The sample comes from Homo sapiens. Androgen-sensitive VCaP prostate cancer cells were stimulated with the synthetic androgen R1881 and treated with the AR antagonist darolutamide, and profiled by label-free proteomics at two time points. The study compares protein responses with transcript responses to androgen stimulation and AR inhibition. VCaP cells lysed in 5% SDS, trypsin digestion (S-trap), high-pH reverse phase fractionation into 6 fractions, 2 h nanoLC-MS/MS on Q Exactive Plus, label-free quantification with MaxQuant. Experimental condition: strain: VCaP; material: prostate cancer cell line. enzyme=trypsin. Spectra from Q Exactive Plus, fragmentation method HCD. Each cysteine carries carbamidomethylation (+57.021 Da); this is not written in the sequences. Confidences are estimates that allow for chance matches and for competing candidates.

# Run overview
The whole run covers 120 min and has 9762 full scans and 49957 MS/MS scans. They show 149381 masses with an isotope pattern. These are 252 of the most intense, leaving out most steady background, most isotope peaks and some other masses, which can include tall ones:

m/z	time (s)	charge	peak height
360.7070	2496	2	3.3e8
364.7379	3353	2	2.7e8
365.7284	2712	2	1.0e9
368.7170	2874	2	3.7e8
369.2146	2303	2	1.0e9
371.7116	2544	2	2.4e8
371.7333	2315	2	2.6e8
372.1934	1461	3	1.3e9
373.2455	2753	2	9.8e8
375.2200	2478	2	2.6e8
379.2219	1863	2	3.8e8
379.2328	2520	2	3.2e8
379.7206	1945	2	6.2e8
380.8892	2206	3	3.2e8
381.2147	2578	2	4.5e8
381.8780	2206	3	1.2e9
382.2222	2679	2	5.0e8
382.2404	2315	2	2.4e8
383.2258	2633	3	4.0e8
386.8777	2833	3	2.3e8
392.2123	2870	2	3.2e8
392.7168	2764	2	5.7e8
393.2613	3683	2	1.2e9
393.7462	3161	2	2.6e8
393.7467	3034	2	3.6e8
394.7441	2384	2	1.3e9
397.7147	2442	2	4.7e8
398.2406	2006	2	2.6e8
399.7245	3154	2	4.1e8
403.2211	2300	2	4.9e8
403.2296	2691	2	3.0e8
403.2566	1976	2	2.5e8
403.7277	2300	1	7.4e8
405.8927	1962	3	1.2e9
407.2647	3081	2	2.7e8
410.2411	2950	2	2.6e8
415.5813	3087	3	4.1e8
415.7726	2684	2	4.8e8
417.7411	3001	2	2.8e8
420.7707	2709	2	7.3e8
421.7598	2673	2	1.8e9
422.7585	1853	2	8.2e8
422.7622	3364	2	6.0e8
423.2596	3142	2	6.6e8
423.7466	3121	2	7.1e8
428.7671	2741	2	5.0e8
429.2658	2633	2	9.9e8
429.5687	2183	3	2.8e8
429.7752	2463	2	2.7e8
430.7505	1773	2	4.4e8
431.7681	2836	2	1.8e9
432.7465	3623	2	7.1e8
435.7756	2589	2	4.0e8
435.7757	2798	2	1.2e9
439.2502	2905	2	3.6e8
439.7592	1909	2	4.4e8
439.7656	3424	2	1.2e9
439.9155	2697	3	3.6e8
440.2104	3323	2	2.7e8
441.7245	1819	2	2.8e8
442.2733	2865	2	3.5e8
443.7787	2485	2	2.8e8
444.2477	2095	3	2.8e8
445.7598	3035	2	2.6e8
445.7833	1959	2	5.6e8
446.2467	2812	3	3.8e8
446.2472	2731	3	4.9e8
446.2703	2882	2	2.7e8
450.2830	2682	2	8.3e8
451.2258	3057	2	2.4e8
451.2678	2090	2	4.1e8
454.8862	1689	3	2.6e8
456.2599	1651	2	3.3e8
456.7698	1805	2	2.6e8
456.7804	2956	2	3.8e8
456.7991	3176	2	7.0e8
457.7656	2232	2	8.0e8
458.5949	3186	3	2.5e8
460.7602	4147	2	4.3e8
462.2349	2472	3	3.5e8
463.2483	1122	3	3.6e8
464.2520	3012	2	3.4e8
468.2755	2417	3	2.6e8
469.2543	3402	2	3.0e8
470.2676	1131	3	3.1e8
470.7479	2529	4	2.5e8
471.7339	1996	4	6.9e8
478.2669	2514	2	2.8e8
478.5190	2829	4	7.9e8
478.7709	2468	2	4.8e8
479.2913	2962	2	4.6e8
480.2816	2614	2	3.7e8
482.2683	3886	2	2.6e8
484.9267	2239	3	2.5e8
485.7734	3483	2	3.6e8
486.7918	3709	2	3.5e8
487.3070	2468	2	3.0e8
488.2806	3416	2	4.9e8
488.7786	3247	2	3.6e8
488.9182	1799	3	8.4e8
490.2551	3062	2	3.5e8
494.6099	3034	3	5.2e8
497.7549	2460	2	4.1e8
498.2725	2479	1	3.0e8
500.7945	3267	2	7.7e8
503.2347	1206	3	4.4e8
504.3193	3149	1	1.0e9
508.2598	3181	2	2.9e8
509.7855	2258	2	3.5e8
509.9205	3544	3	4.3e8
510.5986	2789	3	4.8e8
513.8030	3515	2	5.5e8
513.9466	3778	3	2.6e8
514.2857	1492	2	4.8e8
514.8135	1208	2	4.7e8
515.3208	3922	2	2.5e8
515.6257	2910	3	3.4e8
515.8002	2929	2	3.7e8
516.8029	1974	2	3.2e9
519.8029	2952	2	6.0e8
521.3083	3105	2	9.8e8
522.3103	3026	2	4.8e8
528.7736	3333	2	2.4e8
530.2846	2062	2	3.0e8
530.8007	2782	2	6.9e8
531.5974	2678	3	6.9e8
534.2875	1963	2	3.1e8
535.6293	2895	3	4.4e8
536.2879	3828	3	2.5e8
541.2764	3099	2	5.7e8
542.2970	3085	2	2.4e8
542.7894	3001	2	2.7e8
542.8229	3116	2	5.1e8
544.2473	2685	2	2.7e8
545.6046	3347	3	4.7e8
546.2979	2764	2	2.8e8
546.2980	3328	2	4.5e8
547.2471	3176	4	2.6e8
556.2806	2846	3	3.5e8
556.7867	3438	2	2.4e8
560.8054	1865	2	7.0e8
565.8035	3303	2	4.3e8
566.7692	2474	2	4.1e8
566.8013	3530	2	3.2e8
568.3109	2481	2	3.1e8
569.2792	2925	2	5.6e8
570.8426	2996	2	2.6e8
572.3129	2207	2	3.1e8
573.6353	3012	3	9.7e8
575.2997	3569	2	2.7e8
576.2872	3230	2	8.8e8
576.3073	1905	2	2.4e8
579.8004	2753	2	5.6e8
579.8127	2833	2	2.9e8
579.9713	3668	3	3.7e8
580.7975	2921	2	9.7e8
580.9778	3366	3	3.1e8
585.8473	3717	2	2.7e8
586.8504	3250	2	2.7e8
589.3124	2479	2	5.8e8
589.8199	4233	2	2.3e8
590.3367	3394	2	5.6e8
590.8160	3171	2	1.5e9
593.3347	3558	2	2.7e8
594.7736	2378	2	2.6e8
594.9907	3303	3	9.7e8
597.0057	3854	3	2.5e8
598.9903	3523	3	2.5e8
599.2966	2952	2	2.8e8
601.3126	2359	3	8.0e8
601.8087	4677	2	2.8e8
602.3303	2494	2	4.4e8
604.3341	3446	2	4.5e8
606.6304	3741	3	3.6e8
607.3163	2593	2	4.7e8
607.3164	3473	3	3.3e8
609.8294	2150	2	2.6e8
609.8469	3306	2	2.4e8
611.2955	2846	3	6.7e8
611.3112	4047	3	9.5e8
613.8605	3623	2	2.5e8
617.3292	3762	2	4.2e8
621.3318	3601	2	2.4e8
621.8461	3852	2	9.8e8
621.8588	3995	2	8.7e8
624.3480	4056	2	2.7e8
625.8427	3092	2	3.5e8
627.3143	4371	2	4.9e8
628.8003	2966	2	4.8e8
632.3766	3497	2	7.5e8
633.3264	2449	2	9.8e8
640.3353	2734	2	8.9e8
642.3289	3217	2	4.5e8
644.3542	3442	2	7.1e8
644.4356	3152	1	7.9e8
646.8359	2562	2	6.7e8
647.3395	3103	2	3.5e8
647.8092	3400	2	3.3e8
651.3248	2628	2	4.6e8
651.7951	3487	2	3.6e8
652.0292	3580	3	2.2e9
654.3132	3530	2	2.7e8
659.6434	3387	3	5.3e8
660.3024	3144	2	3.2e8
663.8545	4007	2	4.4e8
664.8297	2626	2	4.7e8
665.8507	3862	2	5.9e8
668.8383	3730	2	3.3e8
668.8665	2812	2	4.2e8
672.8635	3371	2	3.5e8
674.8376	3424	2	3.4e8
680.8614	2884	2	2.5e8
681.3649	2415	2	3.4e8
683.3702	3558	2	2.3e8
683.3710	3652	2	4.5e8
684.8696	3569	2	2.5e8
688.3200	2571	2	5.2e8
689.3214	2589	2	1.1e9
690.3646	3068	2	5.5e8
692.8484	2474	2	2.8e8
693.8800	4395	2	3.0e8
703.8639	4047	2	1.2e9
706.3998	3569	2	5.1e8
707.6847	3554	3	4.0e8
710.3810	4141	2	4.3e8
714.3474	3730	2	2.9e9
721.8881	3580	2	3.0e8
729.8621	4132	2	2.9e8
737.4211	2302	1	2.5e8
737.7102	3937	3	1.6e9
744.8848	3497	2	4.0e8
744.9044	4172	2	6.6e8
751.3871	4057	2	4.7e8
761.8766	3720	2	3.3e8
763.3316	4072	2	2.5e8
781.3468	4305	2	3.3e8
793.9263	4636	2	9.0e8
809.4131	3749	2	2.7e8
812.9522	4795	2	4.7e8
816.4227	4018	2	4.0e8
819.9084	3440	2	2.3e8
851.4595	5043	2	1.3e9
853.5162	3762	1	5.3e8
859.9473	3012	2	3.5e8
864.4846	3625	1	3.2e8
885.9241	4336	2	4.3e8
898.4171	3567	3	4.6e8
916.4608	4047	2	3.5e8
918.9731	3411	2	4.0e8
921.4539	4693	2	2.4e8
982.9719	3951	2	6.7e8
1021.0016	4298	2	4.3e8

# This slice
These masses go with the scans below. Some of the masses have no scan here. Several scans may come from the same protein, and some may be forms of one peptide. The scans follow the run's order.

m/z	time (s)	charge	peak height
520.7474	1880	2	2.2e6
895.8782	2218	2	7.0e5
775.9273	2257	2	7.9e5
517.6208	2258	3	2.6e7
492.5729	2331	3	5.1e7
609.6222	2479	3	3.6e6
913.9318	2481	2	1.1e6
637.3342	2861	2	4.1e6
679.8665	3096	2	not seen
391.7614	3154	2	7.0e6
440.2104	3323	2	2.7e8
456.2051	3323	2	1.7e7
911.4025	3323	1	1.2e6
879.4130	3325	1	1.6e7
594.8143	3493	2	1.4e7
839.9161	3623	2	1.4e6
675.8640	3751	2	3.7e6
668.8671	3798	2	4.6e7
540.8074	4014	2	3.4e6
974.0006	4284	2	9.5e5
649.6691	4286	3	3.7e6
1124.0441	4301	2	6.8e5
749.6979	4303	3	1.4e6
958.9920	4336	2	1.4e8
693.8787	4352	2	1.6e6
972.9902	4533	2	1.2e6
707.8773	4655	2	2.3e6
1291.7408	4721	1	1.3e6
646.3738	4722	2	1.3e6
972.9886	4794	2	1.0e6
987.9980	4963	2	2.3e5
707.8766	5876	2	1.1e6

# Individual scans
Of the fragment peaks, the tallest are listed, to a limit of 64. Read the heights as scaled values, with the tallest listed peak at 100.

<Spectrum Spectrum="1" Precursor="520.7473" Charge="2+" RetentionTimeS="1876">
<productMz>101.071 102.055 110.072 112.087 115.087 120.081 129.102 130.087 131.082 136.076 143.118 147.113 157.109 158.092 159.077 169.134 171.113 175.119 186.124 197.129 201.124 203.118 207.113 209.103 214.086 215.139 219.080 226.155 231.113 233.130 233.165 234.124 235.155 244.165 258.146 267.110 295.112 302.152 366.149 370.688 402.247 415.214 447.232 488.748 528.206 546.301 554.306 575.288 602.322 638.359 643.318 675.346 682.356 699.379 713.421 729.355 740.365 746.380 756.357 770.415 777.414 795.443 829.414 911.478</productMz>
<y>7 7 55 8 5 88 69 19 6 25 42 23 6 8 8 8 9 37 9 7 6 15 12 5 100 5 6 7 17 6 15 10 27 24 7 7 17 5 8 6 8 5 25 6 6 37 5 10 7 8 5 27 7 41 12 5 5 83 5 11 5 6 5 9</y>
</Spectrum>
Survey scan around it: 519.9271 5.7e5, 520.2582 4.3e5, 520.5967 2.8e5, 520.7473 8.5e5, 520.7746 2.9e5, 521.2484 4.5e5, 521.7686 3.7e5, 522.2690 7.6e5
Peak identities: imm(F) 120.081, y7 746.380, y5 546.301, y1 175.119, y6 675.346, y4 447.232, b2 295.112, b2-CH4SO 231.113, y1-NH3 158.092, imm(R-NH3) 112.087, b3 366.149, int(VGT) 258.146, imm(E) 102.055, parent-CH4SO++ 488.748, y1-H2O 157.109, y8-CH4SO 829.414, y7-NH3 729.355, b3-CH4SO 302.152
ID: FM(+15.99)AEVGTNR [confident, 99%]

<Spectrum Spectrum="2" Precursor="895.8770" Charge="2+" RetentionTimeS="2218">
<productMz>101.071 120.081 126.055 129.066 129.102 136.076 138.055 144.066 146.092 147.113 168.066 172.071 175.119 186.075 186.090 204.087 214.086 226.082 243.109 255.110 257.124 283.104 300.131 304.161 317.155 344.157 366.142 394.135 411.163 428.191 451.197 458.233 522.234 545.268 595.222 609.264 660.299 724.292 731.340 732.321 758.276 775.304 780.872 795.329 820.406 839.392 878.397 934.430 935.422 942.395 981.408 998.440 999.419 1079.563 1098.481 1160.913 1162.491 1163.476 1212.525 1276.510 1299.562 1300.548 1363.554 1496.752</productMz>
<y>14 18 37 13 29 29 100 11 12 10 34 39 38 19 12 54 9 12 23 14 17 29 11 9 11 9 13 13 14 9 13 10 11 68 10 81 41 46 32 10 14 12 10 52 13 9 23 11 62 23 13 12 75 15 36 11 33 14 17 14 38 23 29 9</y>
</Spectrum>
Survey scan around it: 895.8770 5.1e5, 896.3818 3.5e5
Peak identities: y5 609.264, y9 999.419, y5-CH4SO 545.268, y9-CH4SO 935.422, y7 795.329, y6 724.292, y6-CH4SO 660.299, b2 172.071, y12-CH4SO 1299.562, y1 175.119, y10-CH4SO 1098.481, y10 1162.491, b4-NH3 283.104, imm(Y) 136.076, y12 1363.554, b3 243.109, y8-CH4SO 878.397, y8 942.395, imm(F) 120.081, int(AGQ) 257.124, y11-CH4SO 1212.525, b5-NH3 411.163, imm(Q) 101.071, y9-H2O 981.408, y3 451.197, int(AG) 129.066, b3-NH3 226.082, b8-NH3 775.304, b4 300.131, y4 522.234, y4-CH4SO 458.233, b5 428.191, int(AGQS) 344.157, y2 304.161
ID: GNAGQSNYGFAN(+0.98)SAM(+15.99)ER [confident, 99%]

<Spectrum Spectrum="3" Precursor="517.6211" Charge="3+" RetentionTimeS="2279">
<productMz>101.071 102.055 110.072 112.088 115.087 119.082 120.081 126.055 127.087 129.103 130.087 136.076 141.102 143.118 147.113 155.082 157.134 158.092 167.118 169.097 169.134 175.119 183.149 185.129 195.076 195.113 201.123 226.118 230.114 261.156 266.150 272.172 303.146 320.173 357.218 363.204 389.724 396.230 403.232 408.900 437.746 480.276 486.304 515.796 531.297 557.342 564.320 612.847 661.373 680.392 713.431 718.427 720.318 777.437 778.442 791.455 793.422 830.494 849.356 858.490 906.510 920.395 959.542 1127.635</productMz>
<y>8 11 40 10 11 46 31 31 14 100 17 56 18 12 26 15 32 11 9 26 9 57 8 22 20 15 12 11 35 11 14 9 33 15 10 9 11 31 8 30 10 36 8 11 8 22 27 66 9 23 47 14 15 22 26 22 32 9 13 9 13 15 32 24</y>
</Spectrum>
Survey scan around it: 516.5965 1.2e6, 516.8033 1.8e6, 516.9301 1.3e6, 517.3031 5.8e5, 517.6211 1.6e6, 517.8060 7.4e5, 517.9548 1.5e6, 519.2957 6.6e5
Peak identities: y12++ 612.847, y1 175.119, imm(H) 110.072, y9++ 480.276, b2 230.114, y9 959.542, y7++ 396.230, y12+++ 408.900, y11++ 564.320, y11 1127.635, y7 791.455, y5 557.342, int(PPA) 266.150, y1-NH3 158.092, y10++ 515.796, imm(R-NH3) 112.088, int(PPPA) 363.204, y2 272.172, y13++ 661.373, int(PPPAPA) 531.297, y4 486.304, imm(Q) 101.071
ID: TQPPPAPAPHATLPR [confident, 99%]

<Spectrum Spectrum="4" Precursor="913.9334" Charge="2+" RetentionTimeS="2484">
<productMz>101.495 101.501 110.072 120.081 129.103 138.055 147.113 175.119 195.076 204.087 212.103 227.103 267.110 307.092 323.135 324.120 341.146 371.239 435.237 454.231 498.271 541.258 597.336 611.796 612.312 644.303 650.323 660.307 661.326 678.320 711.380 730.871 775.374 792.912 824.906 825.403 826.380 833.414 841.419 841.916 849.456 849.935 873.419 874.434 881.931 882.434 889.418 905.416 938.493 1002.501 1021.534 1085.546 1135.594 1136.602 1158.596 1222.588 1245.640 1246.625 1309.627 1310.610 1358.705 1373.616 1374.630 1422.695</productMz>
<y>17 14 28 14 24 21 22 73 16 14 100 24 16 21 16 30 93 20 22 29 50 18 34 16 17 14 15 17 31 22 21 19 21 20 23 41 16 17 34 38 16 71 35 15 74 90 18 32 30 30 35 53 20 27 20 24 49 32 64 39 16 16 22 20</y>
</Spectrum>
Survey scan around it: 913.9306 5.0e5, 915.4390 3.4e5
Peak identities: b2 212.103, b3 341.146, parent-CH4SO++ isotope 882.434, parent-CH4SO++ 881.931, y1 175.119, y11-CH4SO 1309.627, y5-CH4SO 597.336, parent-NH3++ 905.416, y5 661.326, b3-NH3 324.120, y8 1002.501, b4 454.231, imm(H) 110.072, y3 435.237, b6 678.320, b12-H2O 1374.630, y6-CH4SO 711.380, y6 775.374, y3-CH4SO 371.239, y7 889.418, b5 541.258, b6-H2O 660.307, y11 1373.616, b3-H2O 323.135, b2-NH3 195.076, b8-CH4SO 874.434, a6 650.323, y5-NH3 644.303
ID: NPEISHM(+15.99)LNNPELM(+15.99)R [confident, 99%]

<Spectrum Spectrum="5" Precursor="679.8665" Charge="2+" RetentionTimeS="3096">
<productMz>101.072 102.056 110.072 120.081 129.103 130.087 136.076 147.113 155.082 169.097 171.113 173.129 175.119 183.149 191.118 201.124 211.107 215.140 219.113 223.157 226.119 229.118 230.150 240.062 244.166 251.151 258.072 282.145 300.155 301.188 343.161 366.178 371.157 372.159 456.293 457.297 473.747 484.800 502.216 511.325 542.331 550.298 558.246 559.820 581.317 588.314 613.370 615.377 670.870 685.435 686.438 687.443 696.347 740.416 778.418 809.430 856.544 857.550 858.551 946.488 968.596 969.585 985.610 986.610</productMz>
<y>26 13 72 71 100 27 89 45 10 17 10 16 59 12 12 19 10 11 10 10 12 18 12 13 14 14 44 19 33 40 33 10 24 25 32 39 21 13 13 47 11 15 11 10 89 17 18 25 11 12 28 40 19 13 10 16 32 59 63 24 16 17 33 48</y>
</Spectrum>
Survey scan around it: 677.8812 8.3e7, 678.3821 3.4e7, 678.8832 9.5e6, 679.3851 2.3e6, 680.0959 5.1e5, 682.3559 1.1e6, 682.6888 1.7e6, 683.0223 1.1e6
Peak identities: y5 581.317, imm(H) 110.072, y1 175.119, b3 300.155, b9 946.488, b9++ 473.747, b3-H2O 282.145, y6 696.347, a2 201.124, b2 229.118, y7 809.430, b5 550.298, parent-H2O++ 670.870, b2-H2O 211.107, int(HID) 366.178, b7 778.418
ID: (+27.99)-VTAIHIDPATHR [possible, 55%]; or VT(+27.99)AIHIDPATHR [unlikely, 25%]; or other [unlikely, 20%]
Same sequence; the site is what is uncertain.

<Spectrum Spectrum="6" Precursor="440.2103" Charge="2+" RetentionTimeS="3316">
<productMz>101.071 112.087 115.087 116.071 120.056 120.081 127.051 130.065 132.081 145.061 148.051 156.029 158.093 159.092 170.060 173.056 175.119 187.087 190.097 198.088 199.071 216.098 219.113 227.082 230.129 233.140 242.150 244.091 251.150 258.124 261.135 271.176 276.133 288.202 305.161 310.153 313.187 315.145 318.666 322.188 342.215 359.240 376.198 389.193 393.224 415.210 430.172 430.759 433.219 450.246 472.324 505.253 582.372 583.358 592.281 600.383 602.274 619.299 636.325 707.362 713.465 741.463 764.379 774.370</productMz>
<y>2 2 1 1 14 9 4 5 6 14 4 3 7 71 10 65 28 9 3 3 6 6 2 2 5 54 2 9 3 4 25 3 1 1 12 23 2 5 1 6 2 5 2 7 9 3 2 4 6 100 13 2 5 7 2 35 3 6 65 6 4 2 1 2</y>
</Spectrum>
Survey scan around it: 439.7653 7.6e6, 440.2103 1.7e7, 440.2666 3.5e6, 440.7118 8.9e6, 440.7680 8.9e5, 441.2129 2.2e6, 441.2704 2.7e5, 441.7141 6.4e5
Peak identities: y4 450.246, imm(W) 159.092, b2 173.056, y5 636.325, y1 175.119, y5-NH3++ 310.153, a2 145.061, y2-NH3 305.161, b3 244.091, imm(F) 120.081, y3 393.224, y1-NH3 158.093, y4-NH3 433.219, y2 322.188, a3 216.098, y5-NH3 619.299, y6 707.362, int(GAW) 315.145, int(AW-CO) 230.129, int(AW) 258.124, y3-NH3 376.198, b4 430.172, imm(R-NH3) 112.087, int(AF) 219.113, int(GAF) 276.133, y5++ 318.666, y7 764.379
ID: DGAWGAFR [confident, 99%]

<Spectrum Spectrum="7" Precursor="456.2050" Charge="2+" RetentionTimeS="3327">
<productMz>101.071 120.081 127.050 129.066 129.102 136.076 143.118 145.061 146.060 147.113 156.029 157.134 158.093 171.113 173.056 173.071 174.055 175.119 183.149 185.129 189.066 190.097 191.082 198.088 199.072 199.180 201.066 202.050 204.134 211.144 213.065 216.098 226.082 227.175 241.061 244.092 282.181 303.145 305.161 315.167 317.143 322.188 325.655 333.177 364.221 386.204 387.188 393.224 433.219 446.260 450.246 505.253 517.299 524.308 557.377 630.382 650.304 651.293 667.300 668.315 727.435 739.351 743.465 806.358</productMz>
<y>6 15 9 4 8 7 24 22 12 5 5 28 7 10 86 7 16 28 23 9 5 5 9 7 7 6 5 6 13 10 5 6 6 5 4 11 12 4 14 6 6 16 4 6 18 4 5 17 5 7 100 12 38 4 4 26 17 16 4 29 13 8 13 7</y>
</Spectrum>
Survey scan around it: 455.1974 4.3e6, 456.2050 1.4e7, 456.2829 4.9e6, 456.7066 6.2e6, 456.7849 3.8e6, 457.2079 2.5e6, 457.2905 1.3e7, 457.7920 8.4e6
Against scan 6, this peptide measures about 31.99 Da heavier. Recurring here: scan 6's b2, b3, y1, y2, y3 and y4. Moved by the same mass: that scan's y5 to 668.315, y6 to 739.351.
Peak identities: y4 450.246, b2 173.056, y5 668.315, y1 175.119, a2 145.061, y3 393.224, y5-NH3 651.293, y2 322.188, imm(F) 120.081, y2-NH3 305.161, b3 244.092, y6 739.351, y1-NH3 158.093, a3 216.098, b3-H2O 226.082, int(GA-CO) 101.071, y4-NH3 433.219, int(GA) 129.066
ID: DGAW(+31.99)GAFR [probable, 90%]

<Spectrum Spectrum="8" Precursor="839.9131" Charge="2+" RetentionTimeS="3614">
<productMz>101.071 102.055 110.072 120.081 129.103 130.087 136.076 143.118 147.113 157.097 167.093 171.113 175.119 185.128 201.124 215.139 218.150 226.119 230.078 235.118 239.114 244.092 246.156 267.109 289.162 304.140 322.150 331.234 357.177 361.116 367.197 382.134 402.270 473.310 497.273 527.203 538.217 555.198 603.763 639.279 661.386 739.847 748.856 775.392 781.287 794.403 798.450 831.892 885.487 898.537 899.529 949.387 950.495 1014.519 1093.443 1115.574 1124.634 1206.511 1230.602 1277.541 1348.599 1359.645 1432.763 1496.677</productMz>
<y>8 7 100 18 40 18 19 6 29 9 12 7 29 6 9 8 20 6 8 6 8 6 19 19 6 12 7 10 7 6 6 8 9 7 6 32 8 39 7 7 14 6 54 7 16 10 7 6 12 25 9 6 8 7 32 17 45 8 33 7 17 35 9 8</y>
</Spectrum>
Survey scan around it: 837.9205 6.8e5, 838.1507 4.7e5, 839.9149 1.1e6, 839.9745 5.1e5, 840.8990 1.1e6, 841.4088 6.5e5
Peak identities: imm(H) 110.072, y12 1124.634, y1-H2O 129.103, b5 555.198, b11 1093.443, a5 527.203, y1 147.113, y10 898.537, y2 218.150, y1-NH3 130.087, b14 1348.599, b7 781.287, y3 331.234, y2-NH3 201.124, y4 402.270, b11-H2O++ 538.217, b12 1206.511, b2 230.078, b12++ 603.763, y5 473.310, b13++ 639.279, int(GL) 171.113, imm(E) 102.055, b13 1277.541, b9 949.387, int(GL-CO) 143.118, int(HP) 235.118, b3 361.116, int(LA) 185.128, int(PASGLA) 497.273
ID: (+27.99)-SNMGHPEPASGLAALAK [possible, 55%]; or S(+27.99)NMGHPEPASGLAALAK [unlikely, 30%]; or other [unlikely, 15%]
Same sequence; the site is what is uncertain.

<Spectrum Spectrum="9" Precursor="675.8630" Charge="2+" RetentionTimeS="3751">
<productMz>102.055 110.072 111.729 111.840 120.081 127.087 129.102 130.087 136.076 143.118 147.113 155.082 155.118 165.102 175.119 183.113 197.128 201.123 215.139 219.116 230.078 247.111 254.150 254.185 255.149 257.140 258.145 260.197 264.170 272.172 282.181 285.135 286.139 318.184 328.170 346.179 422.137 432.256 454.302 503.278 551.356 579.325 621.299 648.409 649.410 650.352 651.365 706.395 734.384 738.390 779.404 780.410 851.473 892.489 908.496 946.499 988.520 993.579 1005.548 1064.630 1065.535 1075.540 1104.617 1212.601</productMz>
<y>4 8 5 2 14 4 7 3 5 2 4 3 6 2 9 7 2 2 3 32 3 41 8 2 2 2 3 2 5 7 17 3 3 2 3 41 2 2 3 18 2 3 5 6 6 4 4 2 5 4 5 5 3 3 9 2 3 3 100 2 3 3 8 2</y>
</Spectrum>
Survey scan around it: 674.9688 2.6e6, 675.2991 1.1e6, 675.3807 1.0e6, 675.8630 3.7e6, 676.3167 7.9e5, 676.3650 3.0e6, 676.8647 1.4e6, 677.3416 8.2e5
Peak identities: y10 1005.548, b2 247.111, b3 346.179, a2 219.116, y10++ 503.278, b3-CH4SO 282.181, y1 175.119, y9 908.496, y11 1104.617, int(VPG) 254.150, b2-CH4SO 183.113, y2 272.172, y7 738.390, int(PG-CO) 127.087, y8 851.473, y10-NH3 988.520, b3-H2O 328.170, int(PG) 155.082, a3 318.184, int(VP) 197.128, y2-NH3 255.149
ID: M(+15.99)VVPGLD(-18.01)GAQIPR [probable, 85%]; or other [unlikely, 15%]

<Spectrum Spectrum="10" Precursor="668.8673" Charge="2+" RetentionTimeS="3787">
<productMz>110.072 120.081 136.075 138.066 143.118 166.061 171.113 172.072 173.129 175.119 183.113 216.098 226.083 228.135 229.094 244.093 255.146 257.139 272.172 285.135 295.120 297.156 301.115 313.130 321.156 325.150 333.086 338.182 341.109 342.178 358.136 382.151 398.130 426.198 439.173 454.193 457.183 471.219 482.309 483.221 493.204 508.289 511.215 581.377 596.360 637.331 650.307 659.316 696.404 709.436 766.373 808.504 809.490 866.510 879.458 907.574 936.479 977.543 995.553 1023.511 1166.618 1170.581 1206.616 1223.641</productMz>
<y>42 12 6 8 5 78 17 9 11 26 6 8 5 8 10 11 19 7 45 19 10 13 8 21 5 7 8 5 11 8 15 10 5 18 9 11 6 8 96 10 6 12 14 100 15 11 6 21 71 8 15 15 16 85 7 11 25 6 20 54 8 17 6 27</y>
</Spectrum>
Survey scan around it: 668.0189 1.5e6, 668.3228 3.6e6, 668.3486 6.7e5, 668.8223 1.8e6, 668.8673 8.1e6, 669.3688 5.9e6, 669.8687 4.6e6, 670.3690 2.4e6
Peak identities: y5 581.377, y4 482.309, y8 866.510, y6 696.404, y2 272.172, y12 1223.641, y1 175.119, y9 995.553, y2-NH3 255.146, b2 171.113, y7 809.490, int(GGNE) 358.136, b6-NH3 511.215, int(NE) 244.093, b5-NH3 454.193, int(GGN) 229.094, int(GN) 172.072, b5 471.219, b4 342.178, y11 1166.618, int(GNE) 301.115, b3 228.135, int(NE-CO) 216.098, b4-NH3 325.150, y9-H2O 977.543, y12-NH3 1206.616, a2 143.118, int(NE-H2O) 226.083
ID: IGGNEGIDVPIPR [confident, 99%]

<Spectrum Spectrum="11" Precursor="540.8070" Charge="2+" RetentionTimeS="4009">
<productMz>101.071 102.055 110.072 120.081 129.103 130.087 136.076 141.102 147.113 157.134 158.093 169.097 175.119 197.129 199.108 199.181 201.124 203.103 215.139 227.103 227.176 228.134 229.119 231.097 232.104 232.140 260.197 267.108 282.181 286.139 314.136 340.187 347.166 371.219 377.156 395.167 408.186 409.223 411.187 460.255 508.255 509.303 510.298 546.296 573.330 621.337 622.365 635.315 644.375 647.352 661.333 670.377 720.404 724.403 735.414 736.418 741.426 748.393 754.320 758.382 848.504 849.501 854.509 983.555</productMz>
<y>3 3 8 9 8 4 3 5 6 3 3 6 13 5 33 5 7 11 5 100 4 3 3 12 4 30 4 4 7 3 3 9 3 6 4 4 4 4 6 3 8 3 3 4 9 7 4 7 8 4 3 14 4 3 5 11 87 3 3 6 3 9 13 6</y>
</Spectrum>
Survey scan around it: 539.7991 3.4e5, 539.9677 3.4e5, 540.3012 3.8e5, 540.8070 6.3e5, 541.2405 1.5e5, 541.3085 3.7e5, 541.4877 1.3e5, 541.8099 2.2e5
Peak identities: b2 227.103, y7 741.426, a2 199.108, y2 232.140, y1 175.119, y8 854.509, b3 340.187, y5 573.330, y6 644.375, int(LD-CO) 201.124, int(IPA) 282.181, y9 983.555, y7++ 371.219, int(PA) 169.097, int(LL-CO) 199.181, int(PA-CO) 141.102, int(LL) 227.176, int(LD) 229.119, y7-NH3 724.403, y4 460.255, y1-NH3 158.093, imm(E) 102.055, int(LDG) 286.139, y3 347.166
ID: PEIPALLDGR [confident, 99%]

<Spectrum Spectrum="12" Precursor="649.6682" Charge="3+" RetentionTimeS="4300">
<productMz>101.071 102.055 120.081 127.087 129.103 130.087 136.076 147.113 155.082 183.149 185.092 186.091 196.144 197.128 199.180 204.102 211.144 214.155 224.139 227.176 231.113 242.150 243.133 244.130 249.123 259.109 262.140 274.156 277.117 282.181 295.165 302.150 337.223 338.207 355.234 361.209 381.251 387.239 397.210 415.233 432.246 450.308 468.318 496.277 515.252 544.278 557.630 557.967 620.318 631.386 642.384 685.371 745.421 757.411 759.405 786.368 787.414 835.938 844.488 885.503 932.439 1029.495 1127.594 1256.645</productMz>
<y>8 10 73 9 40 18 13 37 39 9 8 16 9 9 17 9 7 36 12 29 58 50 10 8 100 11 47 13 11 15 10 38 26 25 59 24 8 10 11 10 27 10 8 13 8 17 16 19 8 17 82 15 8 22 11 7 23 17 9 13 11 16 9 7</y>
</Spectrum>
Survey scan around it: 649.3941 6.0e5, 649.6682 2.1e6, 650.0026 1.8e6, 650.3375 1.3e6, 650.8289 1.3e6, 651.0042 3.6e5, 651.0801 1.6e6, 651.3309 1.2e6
Peak identities: a2 249.123, y6 642.384, imm(F) 120.081, y2 262.140, y1-H2O 129.103, int(PG) 155.082, int(FPG) 302.150, y1 147.113, y4 432.246, y3 361.209, y14++ 787.414, y7 757.411, y15+++ isotope 557.967, y1-NH3 130.087, y15++ 835.938, int(PGFLE) 544.278, y15+++ 557.630, y12++ 685.371, int(PLA) 282.181, y8 885.503, int(PLAVD) 496.277, b2-H2O 259.109, int(DPLA) 397.210, b2 277.117, int(LE) 243.133, a1 102.055, int(PGFL) 415.233, int(PL-CO) 183.149, int(PG-CO) 127.087, y11-NH3++ 620.318, int(PLAV) 381.251, y2-H2O 244.130, imm(Q) 101.071, y11 1256.645, int(PL) 211.144
ID: EFPGFLENQKDPLAVDK [confident, 99%]

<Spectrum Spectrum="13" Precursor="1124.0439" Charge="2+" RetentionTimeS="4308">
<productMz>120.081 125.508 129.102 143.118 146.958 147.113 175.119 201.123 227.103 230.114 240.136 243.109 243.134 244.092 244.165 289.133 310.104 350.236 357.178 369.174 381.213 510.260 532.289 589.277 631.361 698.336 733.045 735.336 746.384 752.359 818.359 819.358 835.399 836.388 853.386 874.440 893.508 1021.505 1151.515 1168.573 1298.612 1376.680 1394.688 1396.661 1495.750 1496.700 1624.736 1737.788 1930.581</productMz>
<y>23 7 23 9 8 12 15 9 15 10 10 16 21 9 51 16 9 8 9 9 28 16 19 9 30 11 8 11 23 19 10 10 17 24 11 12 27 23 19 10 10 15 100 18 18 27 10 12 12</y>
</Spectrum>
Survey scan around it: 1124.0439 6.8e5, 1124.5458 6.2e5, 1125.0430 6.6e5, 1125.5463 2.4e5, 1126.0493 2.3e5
Peak identities: y11 1394.688, y2 244.165, y5 631.361, b4 381.213, b8-NH3 836.388, imm(F) 120.081, y1-H2O 129.102, y8 1021.505, y6 746.384, int(LE) 243.134, b7 752.359, y4 532.289, y12 1495.750, b8-H2O 835.399, int(CK) 289.133, b5 510.260, int(NQ) 243.109, y11-H2O 1376.680, int(PE) 227.103, y1 147.113, y7 874.440, b7-NH3 735.336, a3 240.136, int(QT) 230.114, y9 1168.573, int(LEN) 357.178, int(EN) 244.092
ID: D(-18.01)GLLENQTPEFFQDVCKPK [probable, 85%]; or other [unlikely, 15%]

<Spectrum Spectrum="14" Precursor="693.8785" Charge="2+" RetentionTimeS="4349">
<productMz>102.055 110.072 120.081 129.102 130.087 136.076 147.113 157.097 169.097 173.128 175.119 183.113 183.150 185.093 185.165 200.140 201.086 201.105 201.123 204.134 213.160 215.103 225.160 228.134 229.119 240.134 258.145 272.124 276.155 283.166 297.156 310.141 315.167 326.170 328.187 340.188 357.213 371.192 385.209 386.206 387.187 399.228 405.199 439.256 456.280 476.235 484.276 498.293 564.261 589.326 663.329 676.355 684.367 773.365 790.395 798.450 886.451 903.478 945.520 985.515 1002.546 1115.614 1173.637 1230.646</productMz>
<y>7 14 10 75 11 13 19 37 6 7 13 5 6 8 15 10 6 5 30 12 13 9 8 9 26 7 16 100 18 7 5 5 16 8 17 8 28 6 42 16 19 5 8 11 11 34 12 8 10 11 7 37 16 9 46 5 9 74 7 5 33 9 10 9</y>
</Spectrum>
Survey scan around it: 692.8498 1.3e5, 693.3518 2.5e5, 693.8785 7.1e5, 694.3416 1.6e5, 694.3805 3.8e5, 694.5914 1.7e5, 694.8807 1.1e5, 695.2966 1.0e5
Peak identities: b3 272.124, a2 129.102, y8 903.478, y7 790.395, b4 385.209, y6 676.355, b2 157.097, y4 476.235, y9 1002.546, int(SL) 201.123, a4 357.213, int(DL) 229.119, y3-H2O 387.187, y1 147.113, y2 276.155, int(VDL) 328.187, y2-H2O 258.145, int(NSLA) 386.206, int(LNS) 315.167, int(LV-CO) 185.165, int(LV) 213.160, b5 484.276, a5 456.280, y1-NH3 130.087, y5 589.326, int(LN-CO) 200.140, int(LN) 228.134, y7-NH3 773.365, y8-NH3 886.451, int(VD) 215.103, y3 405.199, int(SL-CO) 173.128, imm(E) 102.055, int(AE) 201.086, int(SL-H2O) 183.113, int(LNS-H2O) 297.156, y9-NH3 985.515
ID: GVDLVLNSLAEEK [confident, 99%]

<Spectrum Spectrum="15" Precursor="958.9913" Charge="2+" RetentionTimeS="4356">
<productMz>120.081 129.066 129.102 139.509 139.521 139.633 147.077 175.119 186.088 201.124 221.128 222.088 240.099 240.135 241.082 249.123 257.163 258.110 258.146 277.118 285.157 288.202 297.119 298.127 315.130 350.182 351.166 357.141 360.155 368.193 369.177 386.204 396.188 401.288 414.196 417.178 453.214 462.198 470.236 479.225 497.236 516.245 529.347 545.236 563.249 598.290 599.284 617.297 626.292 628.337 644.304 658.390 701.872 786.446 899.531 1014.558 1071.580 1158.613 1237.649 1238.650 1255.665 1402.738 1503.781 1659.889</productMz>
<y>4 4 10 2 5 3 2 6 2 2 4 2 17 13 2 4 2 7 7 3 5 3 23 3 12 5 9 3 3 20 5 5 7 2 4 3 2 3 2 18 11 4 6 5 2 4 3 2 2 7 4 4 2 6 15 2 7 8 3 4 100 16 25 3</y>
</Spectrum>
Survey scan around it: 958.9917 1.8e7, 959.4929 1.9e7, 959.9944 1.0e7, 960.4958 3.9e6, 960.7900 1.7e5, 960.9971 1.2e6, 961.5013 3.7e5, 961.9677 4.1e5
Peak identities: y11 1255.665, y13 1503.781, b3-H2O 297.119, b2-H2O 240.099, y12 1402.738, y7 899.531, int(GVT-H2O) 240.135, b3 315.130, b5-H2O 497.236, y10 1158.613, y11++ 628.337, b2 258.110, int(GVT) 258.146, b4-H2O 396.188, y9 1071.580, y4 529.347, y1 175.119, y6 786.446, a4 386.204, int(QGV) 285.157, b6-H2O 644.304, imm(F) 120.081, y11-NH3 1238.650, b4 414.196, int(TF-CO) 221.128, y5 658.390, int(TF) 249.123, y11-H2O 1237.649, y2 288.202, int(PSGD) 357.141, y12++ 701.872, y3 401.288, y8 1014.558, int(VT) 201.124, b2-NH3 241.082, int(QG) 186.088
ID: EQGVTFPSGDIQEQLIR [confident, 99%]

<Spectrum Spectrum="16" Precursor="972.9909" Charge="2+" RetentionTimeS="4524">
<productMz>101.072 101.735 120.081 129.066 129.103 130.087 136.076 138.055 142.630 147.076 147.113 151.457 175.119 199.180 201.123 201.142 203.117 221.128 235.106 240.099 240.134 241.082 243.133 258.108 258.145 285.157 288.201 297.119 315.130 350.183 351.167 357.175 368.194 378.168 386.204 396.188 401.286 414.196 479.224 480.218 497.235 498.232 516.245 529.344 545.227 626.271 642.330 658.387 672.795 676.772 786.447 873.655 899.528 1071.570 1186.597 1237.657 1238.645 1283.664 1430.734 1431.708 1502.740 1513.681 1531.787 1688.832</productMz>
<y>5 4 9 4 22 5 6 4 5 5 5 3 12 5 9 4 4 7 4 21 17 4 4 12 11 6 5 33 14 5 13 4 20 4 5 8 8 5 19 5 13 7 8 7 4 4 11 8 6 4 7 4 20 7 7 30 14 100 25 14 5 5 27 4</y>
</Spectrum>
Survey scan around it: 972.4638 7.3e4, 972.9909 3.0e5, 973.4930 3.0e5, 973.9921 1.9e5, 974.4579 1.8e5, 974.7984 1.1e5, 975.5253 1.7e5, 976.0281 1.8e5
Against scan 15, the neutral mass is about 28.00 Da heavier. Recurring here: that scan's y1, y2, y3, y4, y5, y6, y7 and y9. Moved by the same mass, divided by the ion's charge: scan 15's y10 to 1186.597, y11 to 1283.664, y11++ to 642.330, y12 to 1430.734, y13 to 1531.787.
Peak identities: y11 1283.664, b3-H2O 297.119, y13 1531.787, y12 1430.734, b2-H2O 240.099, y7 899.528, int(GVT-H2O) 240.134, b3 315.130, b5-H2O 497.235, b2 258.108, y1 175.119, y11++ 642.330, int(GVT) 258.145, imm(F) 120.081, int(VT) 201.123, y3 401.286, y5 658.387, b4-H2O 396.188, y6 786.447, y4 529.344, y10 1186.597, y9 1071.570, int(QGV) 285.157, a4 386.204, imm(Q) 101.072, y2 288.201, b4 414.196, b2-NH3 241.082, int(DIQ) 357.175
ID: EQGVTFPS(+27.99)GDIQEQLIR [probable, 90%]

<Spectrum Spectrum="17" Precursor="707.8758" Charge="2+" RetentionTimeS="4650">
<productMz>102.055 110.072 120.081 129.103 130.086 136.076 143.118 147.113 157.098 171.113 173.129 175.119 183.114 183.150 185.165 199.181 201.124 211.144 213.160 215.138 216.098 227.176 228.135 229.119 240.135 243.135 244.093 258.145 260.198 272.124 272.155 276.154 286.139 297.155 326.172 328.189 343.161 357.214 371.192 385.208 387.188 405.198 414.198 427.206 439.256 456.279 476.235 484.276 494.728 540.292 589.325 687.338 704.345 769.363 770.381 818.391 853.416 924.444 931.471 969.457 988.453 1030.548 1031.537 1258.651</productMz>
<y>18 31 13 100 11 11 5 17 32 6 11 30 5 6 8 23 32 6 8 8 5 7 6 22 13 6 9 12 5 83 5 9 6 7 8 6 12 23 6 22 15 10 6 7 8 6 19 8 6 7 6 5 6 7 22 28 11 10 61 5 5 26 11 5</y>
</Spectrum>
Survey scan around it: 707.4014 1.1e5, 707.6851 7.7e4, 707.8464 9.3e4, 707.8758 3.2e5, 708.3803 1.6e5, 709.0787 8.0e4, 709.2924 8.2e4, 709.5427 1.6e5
Compared with scan 14, this peptide measures about 27.99 Da heavier. The peaks in common include scan 14's b3, b4, b5, y1, y2, y3, y4 and y5. Moved by the same mass: scan 14's y6 to 704.345, y7 to 818.391, y8 to 931.471, y9 to 1030.548.
Peak identities: a2 129.103, b3 272.124, y8 931.471, b2 157.098, int(DL-CO) 201.124, y7 818.391, y9 1030.548, a4 357.214, int(DL) 229.119, b4 385.208, y4 476.235, imm(E) 102.055, y1 147.113, y3-H2O 387.188, y2-H2O 258.145, int(LNS(+27.99)) 343.161, y1-NH3 130.086, y3 405.198, y2 276.154, b5 484.276, int(LV) 213.160, int(LV-CO) 185.165, int(NS(+27.99)LA) 414.198, int(LN) 228.135, y5 589.325, a5 456.279, int(VDL) 328.189, y6 704.345, y11 1258.651
ID: GVDLVLNS(+27.99)LAEEK [probable, 90%]

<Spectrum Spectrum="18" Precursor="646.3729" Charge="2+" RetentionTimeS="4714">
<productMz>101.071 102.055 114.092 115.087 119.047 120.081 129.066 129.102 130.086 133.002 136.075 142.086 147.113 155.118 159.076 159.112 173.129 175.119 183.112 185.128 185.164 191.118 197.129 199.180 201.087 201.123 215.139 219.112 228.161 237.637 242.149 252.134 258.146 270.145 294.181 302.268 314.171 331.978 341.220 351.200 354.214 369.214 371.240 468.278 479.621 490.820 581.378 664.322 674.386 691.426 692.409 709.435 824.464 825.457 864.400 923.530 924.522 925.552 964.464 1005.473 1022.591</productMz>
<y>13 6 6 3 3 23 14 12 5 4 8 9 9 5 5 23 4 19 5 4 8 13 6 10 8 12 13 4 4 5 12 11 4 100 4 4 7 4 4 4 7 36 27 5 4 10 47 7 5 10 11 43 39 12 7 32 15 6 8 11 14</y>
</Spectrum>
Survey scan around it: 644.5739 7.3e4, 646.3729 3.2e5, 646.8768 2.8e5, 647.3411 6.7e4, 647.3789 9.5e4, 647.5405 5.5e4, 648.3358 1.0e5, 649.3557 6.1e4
Peak identities: b2 270.145, y5 581.378, y6 709.435, y7 824.464, b3 369.214, y8 923.530, y3 371.240, y1 175.119, y9 1022.591, imm(Q) 101.071, a2 242.149, b2-H2O 252.134, y6-NH3 692.409, b1 142.086, y3-NH3 354.214, int(VVD) 314.171, int(PV) 197.129, a1 114.092, b4 468.278, a3 341.220, b3-H2O 351.200
ID: (+27.99)-LQVVDQPLPVR [probable, 90%]

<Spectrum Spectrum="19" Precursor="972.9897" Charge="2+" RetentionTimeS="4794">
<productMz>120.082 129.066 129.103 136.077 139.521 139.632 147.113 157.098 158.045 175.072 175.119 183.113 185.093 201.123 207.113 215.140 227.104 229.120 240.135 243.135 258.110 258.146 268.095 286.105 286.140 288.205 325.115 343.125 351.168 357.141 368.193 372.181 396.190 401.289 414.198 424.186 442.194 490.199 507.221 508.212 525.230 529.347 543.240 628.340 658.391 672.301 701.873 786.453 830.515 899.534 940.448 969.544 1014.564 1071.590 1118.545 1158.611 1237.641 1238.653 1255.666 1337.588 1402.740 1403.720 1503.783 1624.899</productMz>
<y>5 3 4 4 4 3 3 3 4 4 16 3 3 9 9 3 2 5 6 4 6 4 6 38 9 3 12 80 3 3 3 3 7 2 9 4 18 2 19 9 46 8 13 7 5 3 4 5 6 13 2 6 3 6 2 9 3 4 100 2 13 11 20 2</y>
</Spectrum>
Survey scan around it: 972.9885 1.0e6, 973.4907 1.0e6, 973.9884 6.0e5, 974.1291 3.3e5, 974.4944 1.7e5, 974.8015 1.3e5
The same precursor as scan 16, but 5 min later. A modification may sit on another residue here, which would move the fragments between the two sites. Recurring here: scan 16's y1, y2, y3, y4, y5, y6, y7 and y9.
Peak identities: y11 1255.666, b3 343.125, b5-H2O 525.230, b2 286.105, y13 1503.783, b4 442.194, y1 175.119, y7 899.534, y12 1402.740, b5 543.240, b3-H2O 325.115, a4 414.198, int(GDI) 286.140, y10 1158.611, int(VT) 201.123, y4 529.347, y11++ 628.340, int(GVT-H2O) 240.135, a2 258.110, b2-H2O 268.095, y9 1071.590, int(DI) 229.120, y5 658.391, imm(F) 120.082, y6 786.453, int(GVT) 258.146, int(GV-CO) 129.103, b4-H2O 424.186, y11-NH3 1238.653, b1 158.045, y12++ 701.873, b6-H2O 672.301, int(VT-H2O) 183.113, int(PSGD) 357.141, y2 288.205, int(PS) 185.093, y8 1014.564, int(GV) 157.098, y3 401.289
ID: (+27.99)-EQGVTFPSGDIQEQLIR [probable, 90%]

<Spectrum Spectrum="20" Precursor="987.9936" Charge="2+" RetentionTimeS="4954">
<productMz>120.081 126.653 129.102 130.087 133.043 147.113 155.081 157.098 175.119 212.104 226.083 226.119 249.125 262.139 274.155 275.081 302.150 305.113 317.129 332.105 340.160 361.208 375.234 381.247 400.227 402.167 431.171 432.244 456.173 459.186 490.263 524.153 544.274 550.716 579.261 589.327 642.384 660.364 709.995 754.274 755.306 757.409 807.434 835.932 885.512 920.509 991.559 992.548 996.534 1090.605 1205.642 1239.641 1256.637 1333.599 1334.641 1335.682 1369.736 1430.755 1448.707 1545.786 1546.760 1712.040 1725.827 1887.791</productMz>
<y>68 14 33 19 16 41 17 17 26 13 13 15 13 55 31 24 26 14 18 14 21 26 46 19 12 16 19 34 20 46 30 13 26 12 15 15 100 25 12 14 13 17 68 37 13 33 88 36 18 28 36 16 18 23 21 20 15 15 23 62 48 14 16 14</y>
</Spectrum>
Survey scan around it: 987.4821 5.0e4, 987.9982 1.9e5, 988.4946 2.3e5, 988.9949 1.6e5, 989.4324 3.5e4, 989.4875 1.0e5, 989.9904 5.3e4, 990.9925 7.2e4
Relative to scan 12, the neutral mass is about 27.99 Da heavier. The peaks in common include that scan's y2, y3, y4, y6, y7, y8, y11 and y15++. Moved by the same mass: that scan's b2 to 305.113.
Peak identities: y6 642.384, imm(F) 120.081, y2 262.139, b4 459.186, y1 147.113, y15++ 835.932, y4 432.244, y1-H2O 129.102, int(FPG) 302.150, y3 361.208, int(PGFLE) 544.274, b11 1333.599, y1-NH3 130.087, int(PLAV) 381.247, y11 1256.637, y9-NH3 996.534, y7 757.409, b3 402.167, y11-NH3 1239.641, y12 1369.736, b2 305.113, y8 885.512
ID: (+27.99)-EFPGFLENQKDPLAVDK [probable, 90%]

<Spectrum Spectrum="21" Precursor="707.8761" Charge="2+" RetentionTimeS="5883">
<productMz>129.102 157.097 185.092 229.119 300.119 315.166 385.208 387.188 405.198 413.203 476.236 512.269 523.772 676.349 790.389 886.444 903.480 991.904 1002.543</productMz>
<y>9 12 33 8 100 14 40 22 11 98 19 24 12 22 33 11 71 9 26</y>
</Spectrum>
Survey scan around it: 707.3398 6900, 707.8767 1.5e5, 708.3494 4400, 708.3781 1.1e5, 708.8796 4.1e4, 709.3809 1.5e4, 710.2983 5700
Compared with scan 14, the neutral mass is about 28.00 Da heavier. The peaks in common include that scan's y3, y4, y6, y7, y8 and y9. Moved by the same mass: that scan's b2 to 185.092, b3 to 300.119, b4 to 413.203, b5 to 512.269.
Peak identities: b3 300.119, b4 413.203, y8 903.480, a4 385.208, y7 790.389, b2 185.092, y9 1002.543, b5 512.269, y6 676.349, y3-H2O 387.188, y4 476.236, int(LNS) 315.166, a2 157.097, y8-NH3 886.444, y3 405.198, y1-H2O 129.102, int(DL) 229.119
ID: (+27.99)-GVDLVLNSLAEEK [probable, 90%]

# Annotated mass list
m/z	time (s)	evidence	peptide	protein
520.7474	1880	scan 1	FM(+15.99)AEVGTNR	STAT6
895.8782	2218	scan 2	GNAGQSNYGFAN(+0.98)SAM(+15.99)ER	FASN
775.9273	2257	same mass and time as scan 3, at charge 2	TQPPPAPAPHATLPR	FASN
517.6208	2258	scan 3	TQPPPAPAPHATLPR	FASN
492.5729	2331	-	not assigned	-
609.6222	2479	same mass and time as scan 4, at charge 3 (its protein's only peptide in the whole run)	NPEISHM(+15.99)LNNPELM(+15.99)R	UBQLN4 (rests on one peptide)
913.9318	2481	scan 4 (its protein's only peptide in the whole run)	NPEISHM(+15.99)LNNPELM(+15.99)R	UBQLN4 (rests on one peptide)
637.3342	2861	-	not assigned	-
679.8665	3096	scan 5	(+27.99)-VTAIHIDPATHR (uncertain)	FASN, if the peptide is right
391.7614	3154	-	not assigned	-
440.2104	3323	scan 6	DGAWGAFR	FASN
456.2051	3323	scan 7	DGAW(+31.99)GAFR	FASN
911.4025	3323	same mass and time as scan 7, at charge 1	DGAW(+31.99)GAFR	FASN
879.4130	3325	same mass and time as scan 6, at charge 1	DGAWGAFR	FASN
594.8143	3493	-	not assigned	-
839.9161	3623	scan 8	(+27.99)-SNMGHPEPASGLAALAK (site uncertain)	FASN
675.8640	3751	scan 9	M(+15.99)VVPGLD(-18.01)GAQIPR	FASN
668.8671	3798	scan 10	IGGNEGIDVPIPR	FUBP1
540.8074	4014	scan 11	PEIPALLDGR	FASN
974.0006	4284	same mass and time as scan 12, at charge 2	EFPGFLENQKDPLAVDK	S100A10
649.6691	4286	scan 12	EFPGFLENQKDPLAVDK	S100A10
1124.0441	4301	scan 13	D(-18.01)GLLENQTPEFFQDVCKPK	FASN
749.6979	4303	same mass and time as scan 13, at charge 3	D(-18.01)GLLENQTPEFFQDVCKPK	FASN
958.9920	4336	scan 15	EQGVTFPSGDIQEQLIR	FASN
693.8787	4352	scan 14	GVDLVLNSLAEEK	FASN
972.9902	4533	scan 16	EQGVTFPS(+27.99)GDIQEQLIR	FASN
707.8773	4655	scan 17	GVDLVLNS(+27.99)LAEEK	FASN
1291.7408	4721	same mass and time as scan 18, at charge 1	(+27.99)-LQVVDQPLPVR	FASN
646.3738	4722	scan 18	(+27.99)-LQVVDQPLPVR	FASN
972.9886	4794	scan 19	(+27.99)-EQGVTFPSGDIQEQLIR	FASN
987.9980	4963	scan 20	(+27.99)-EFPGFLENQKDPLAVDK	S100A10
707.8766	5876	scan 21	(+27.99)-GVDLVLNSLAEEK	FASN

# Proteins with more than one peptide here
- Scans 2, 3, 6, 7, 8, 9, 11, 13, 14, 15, 16, 17, 18, 19 and 21: 10 peptides of Fatty acid synthase (FASN, P49327). These scans cover residues 258-274, 327-343, 364-384, 408-422, 1159-1171, 1508-1515, 1740-1752, 1977-1995 and 2027-2043 of its 2511 residues. Scan 5 may belong here too.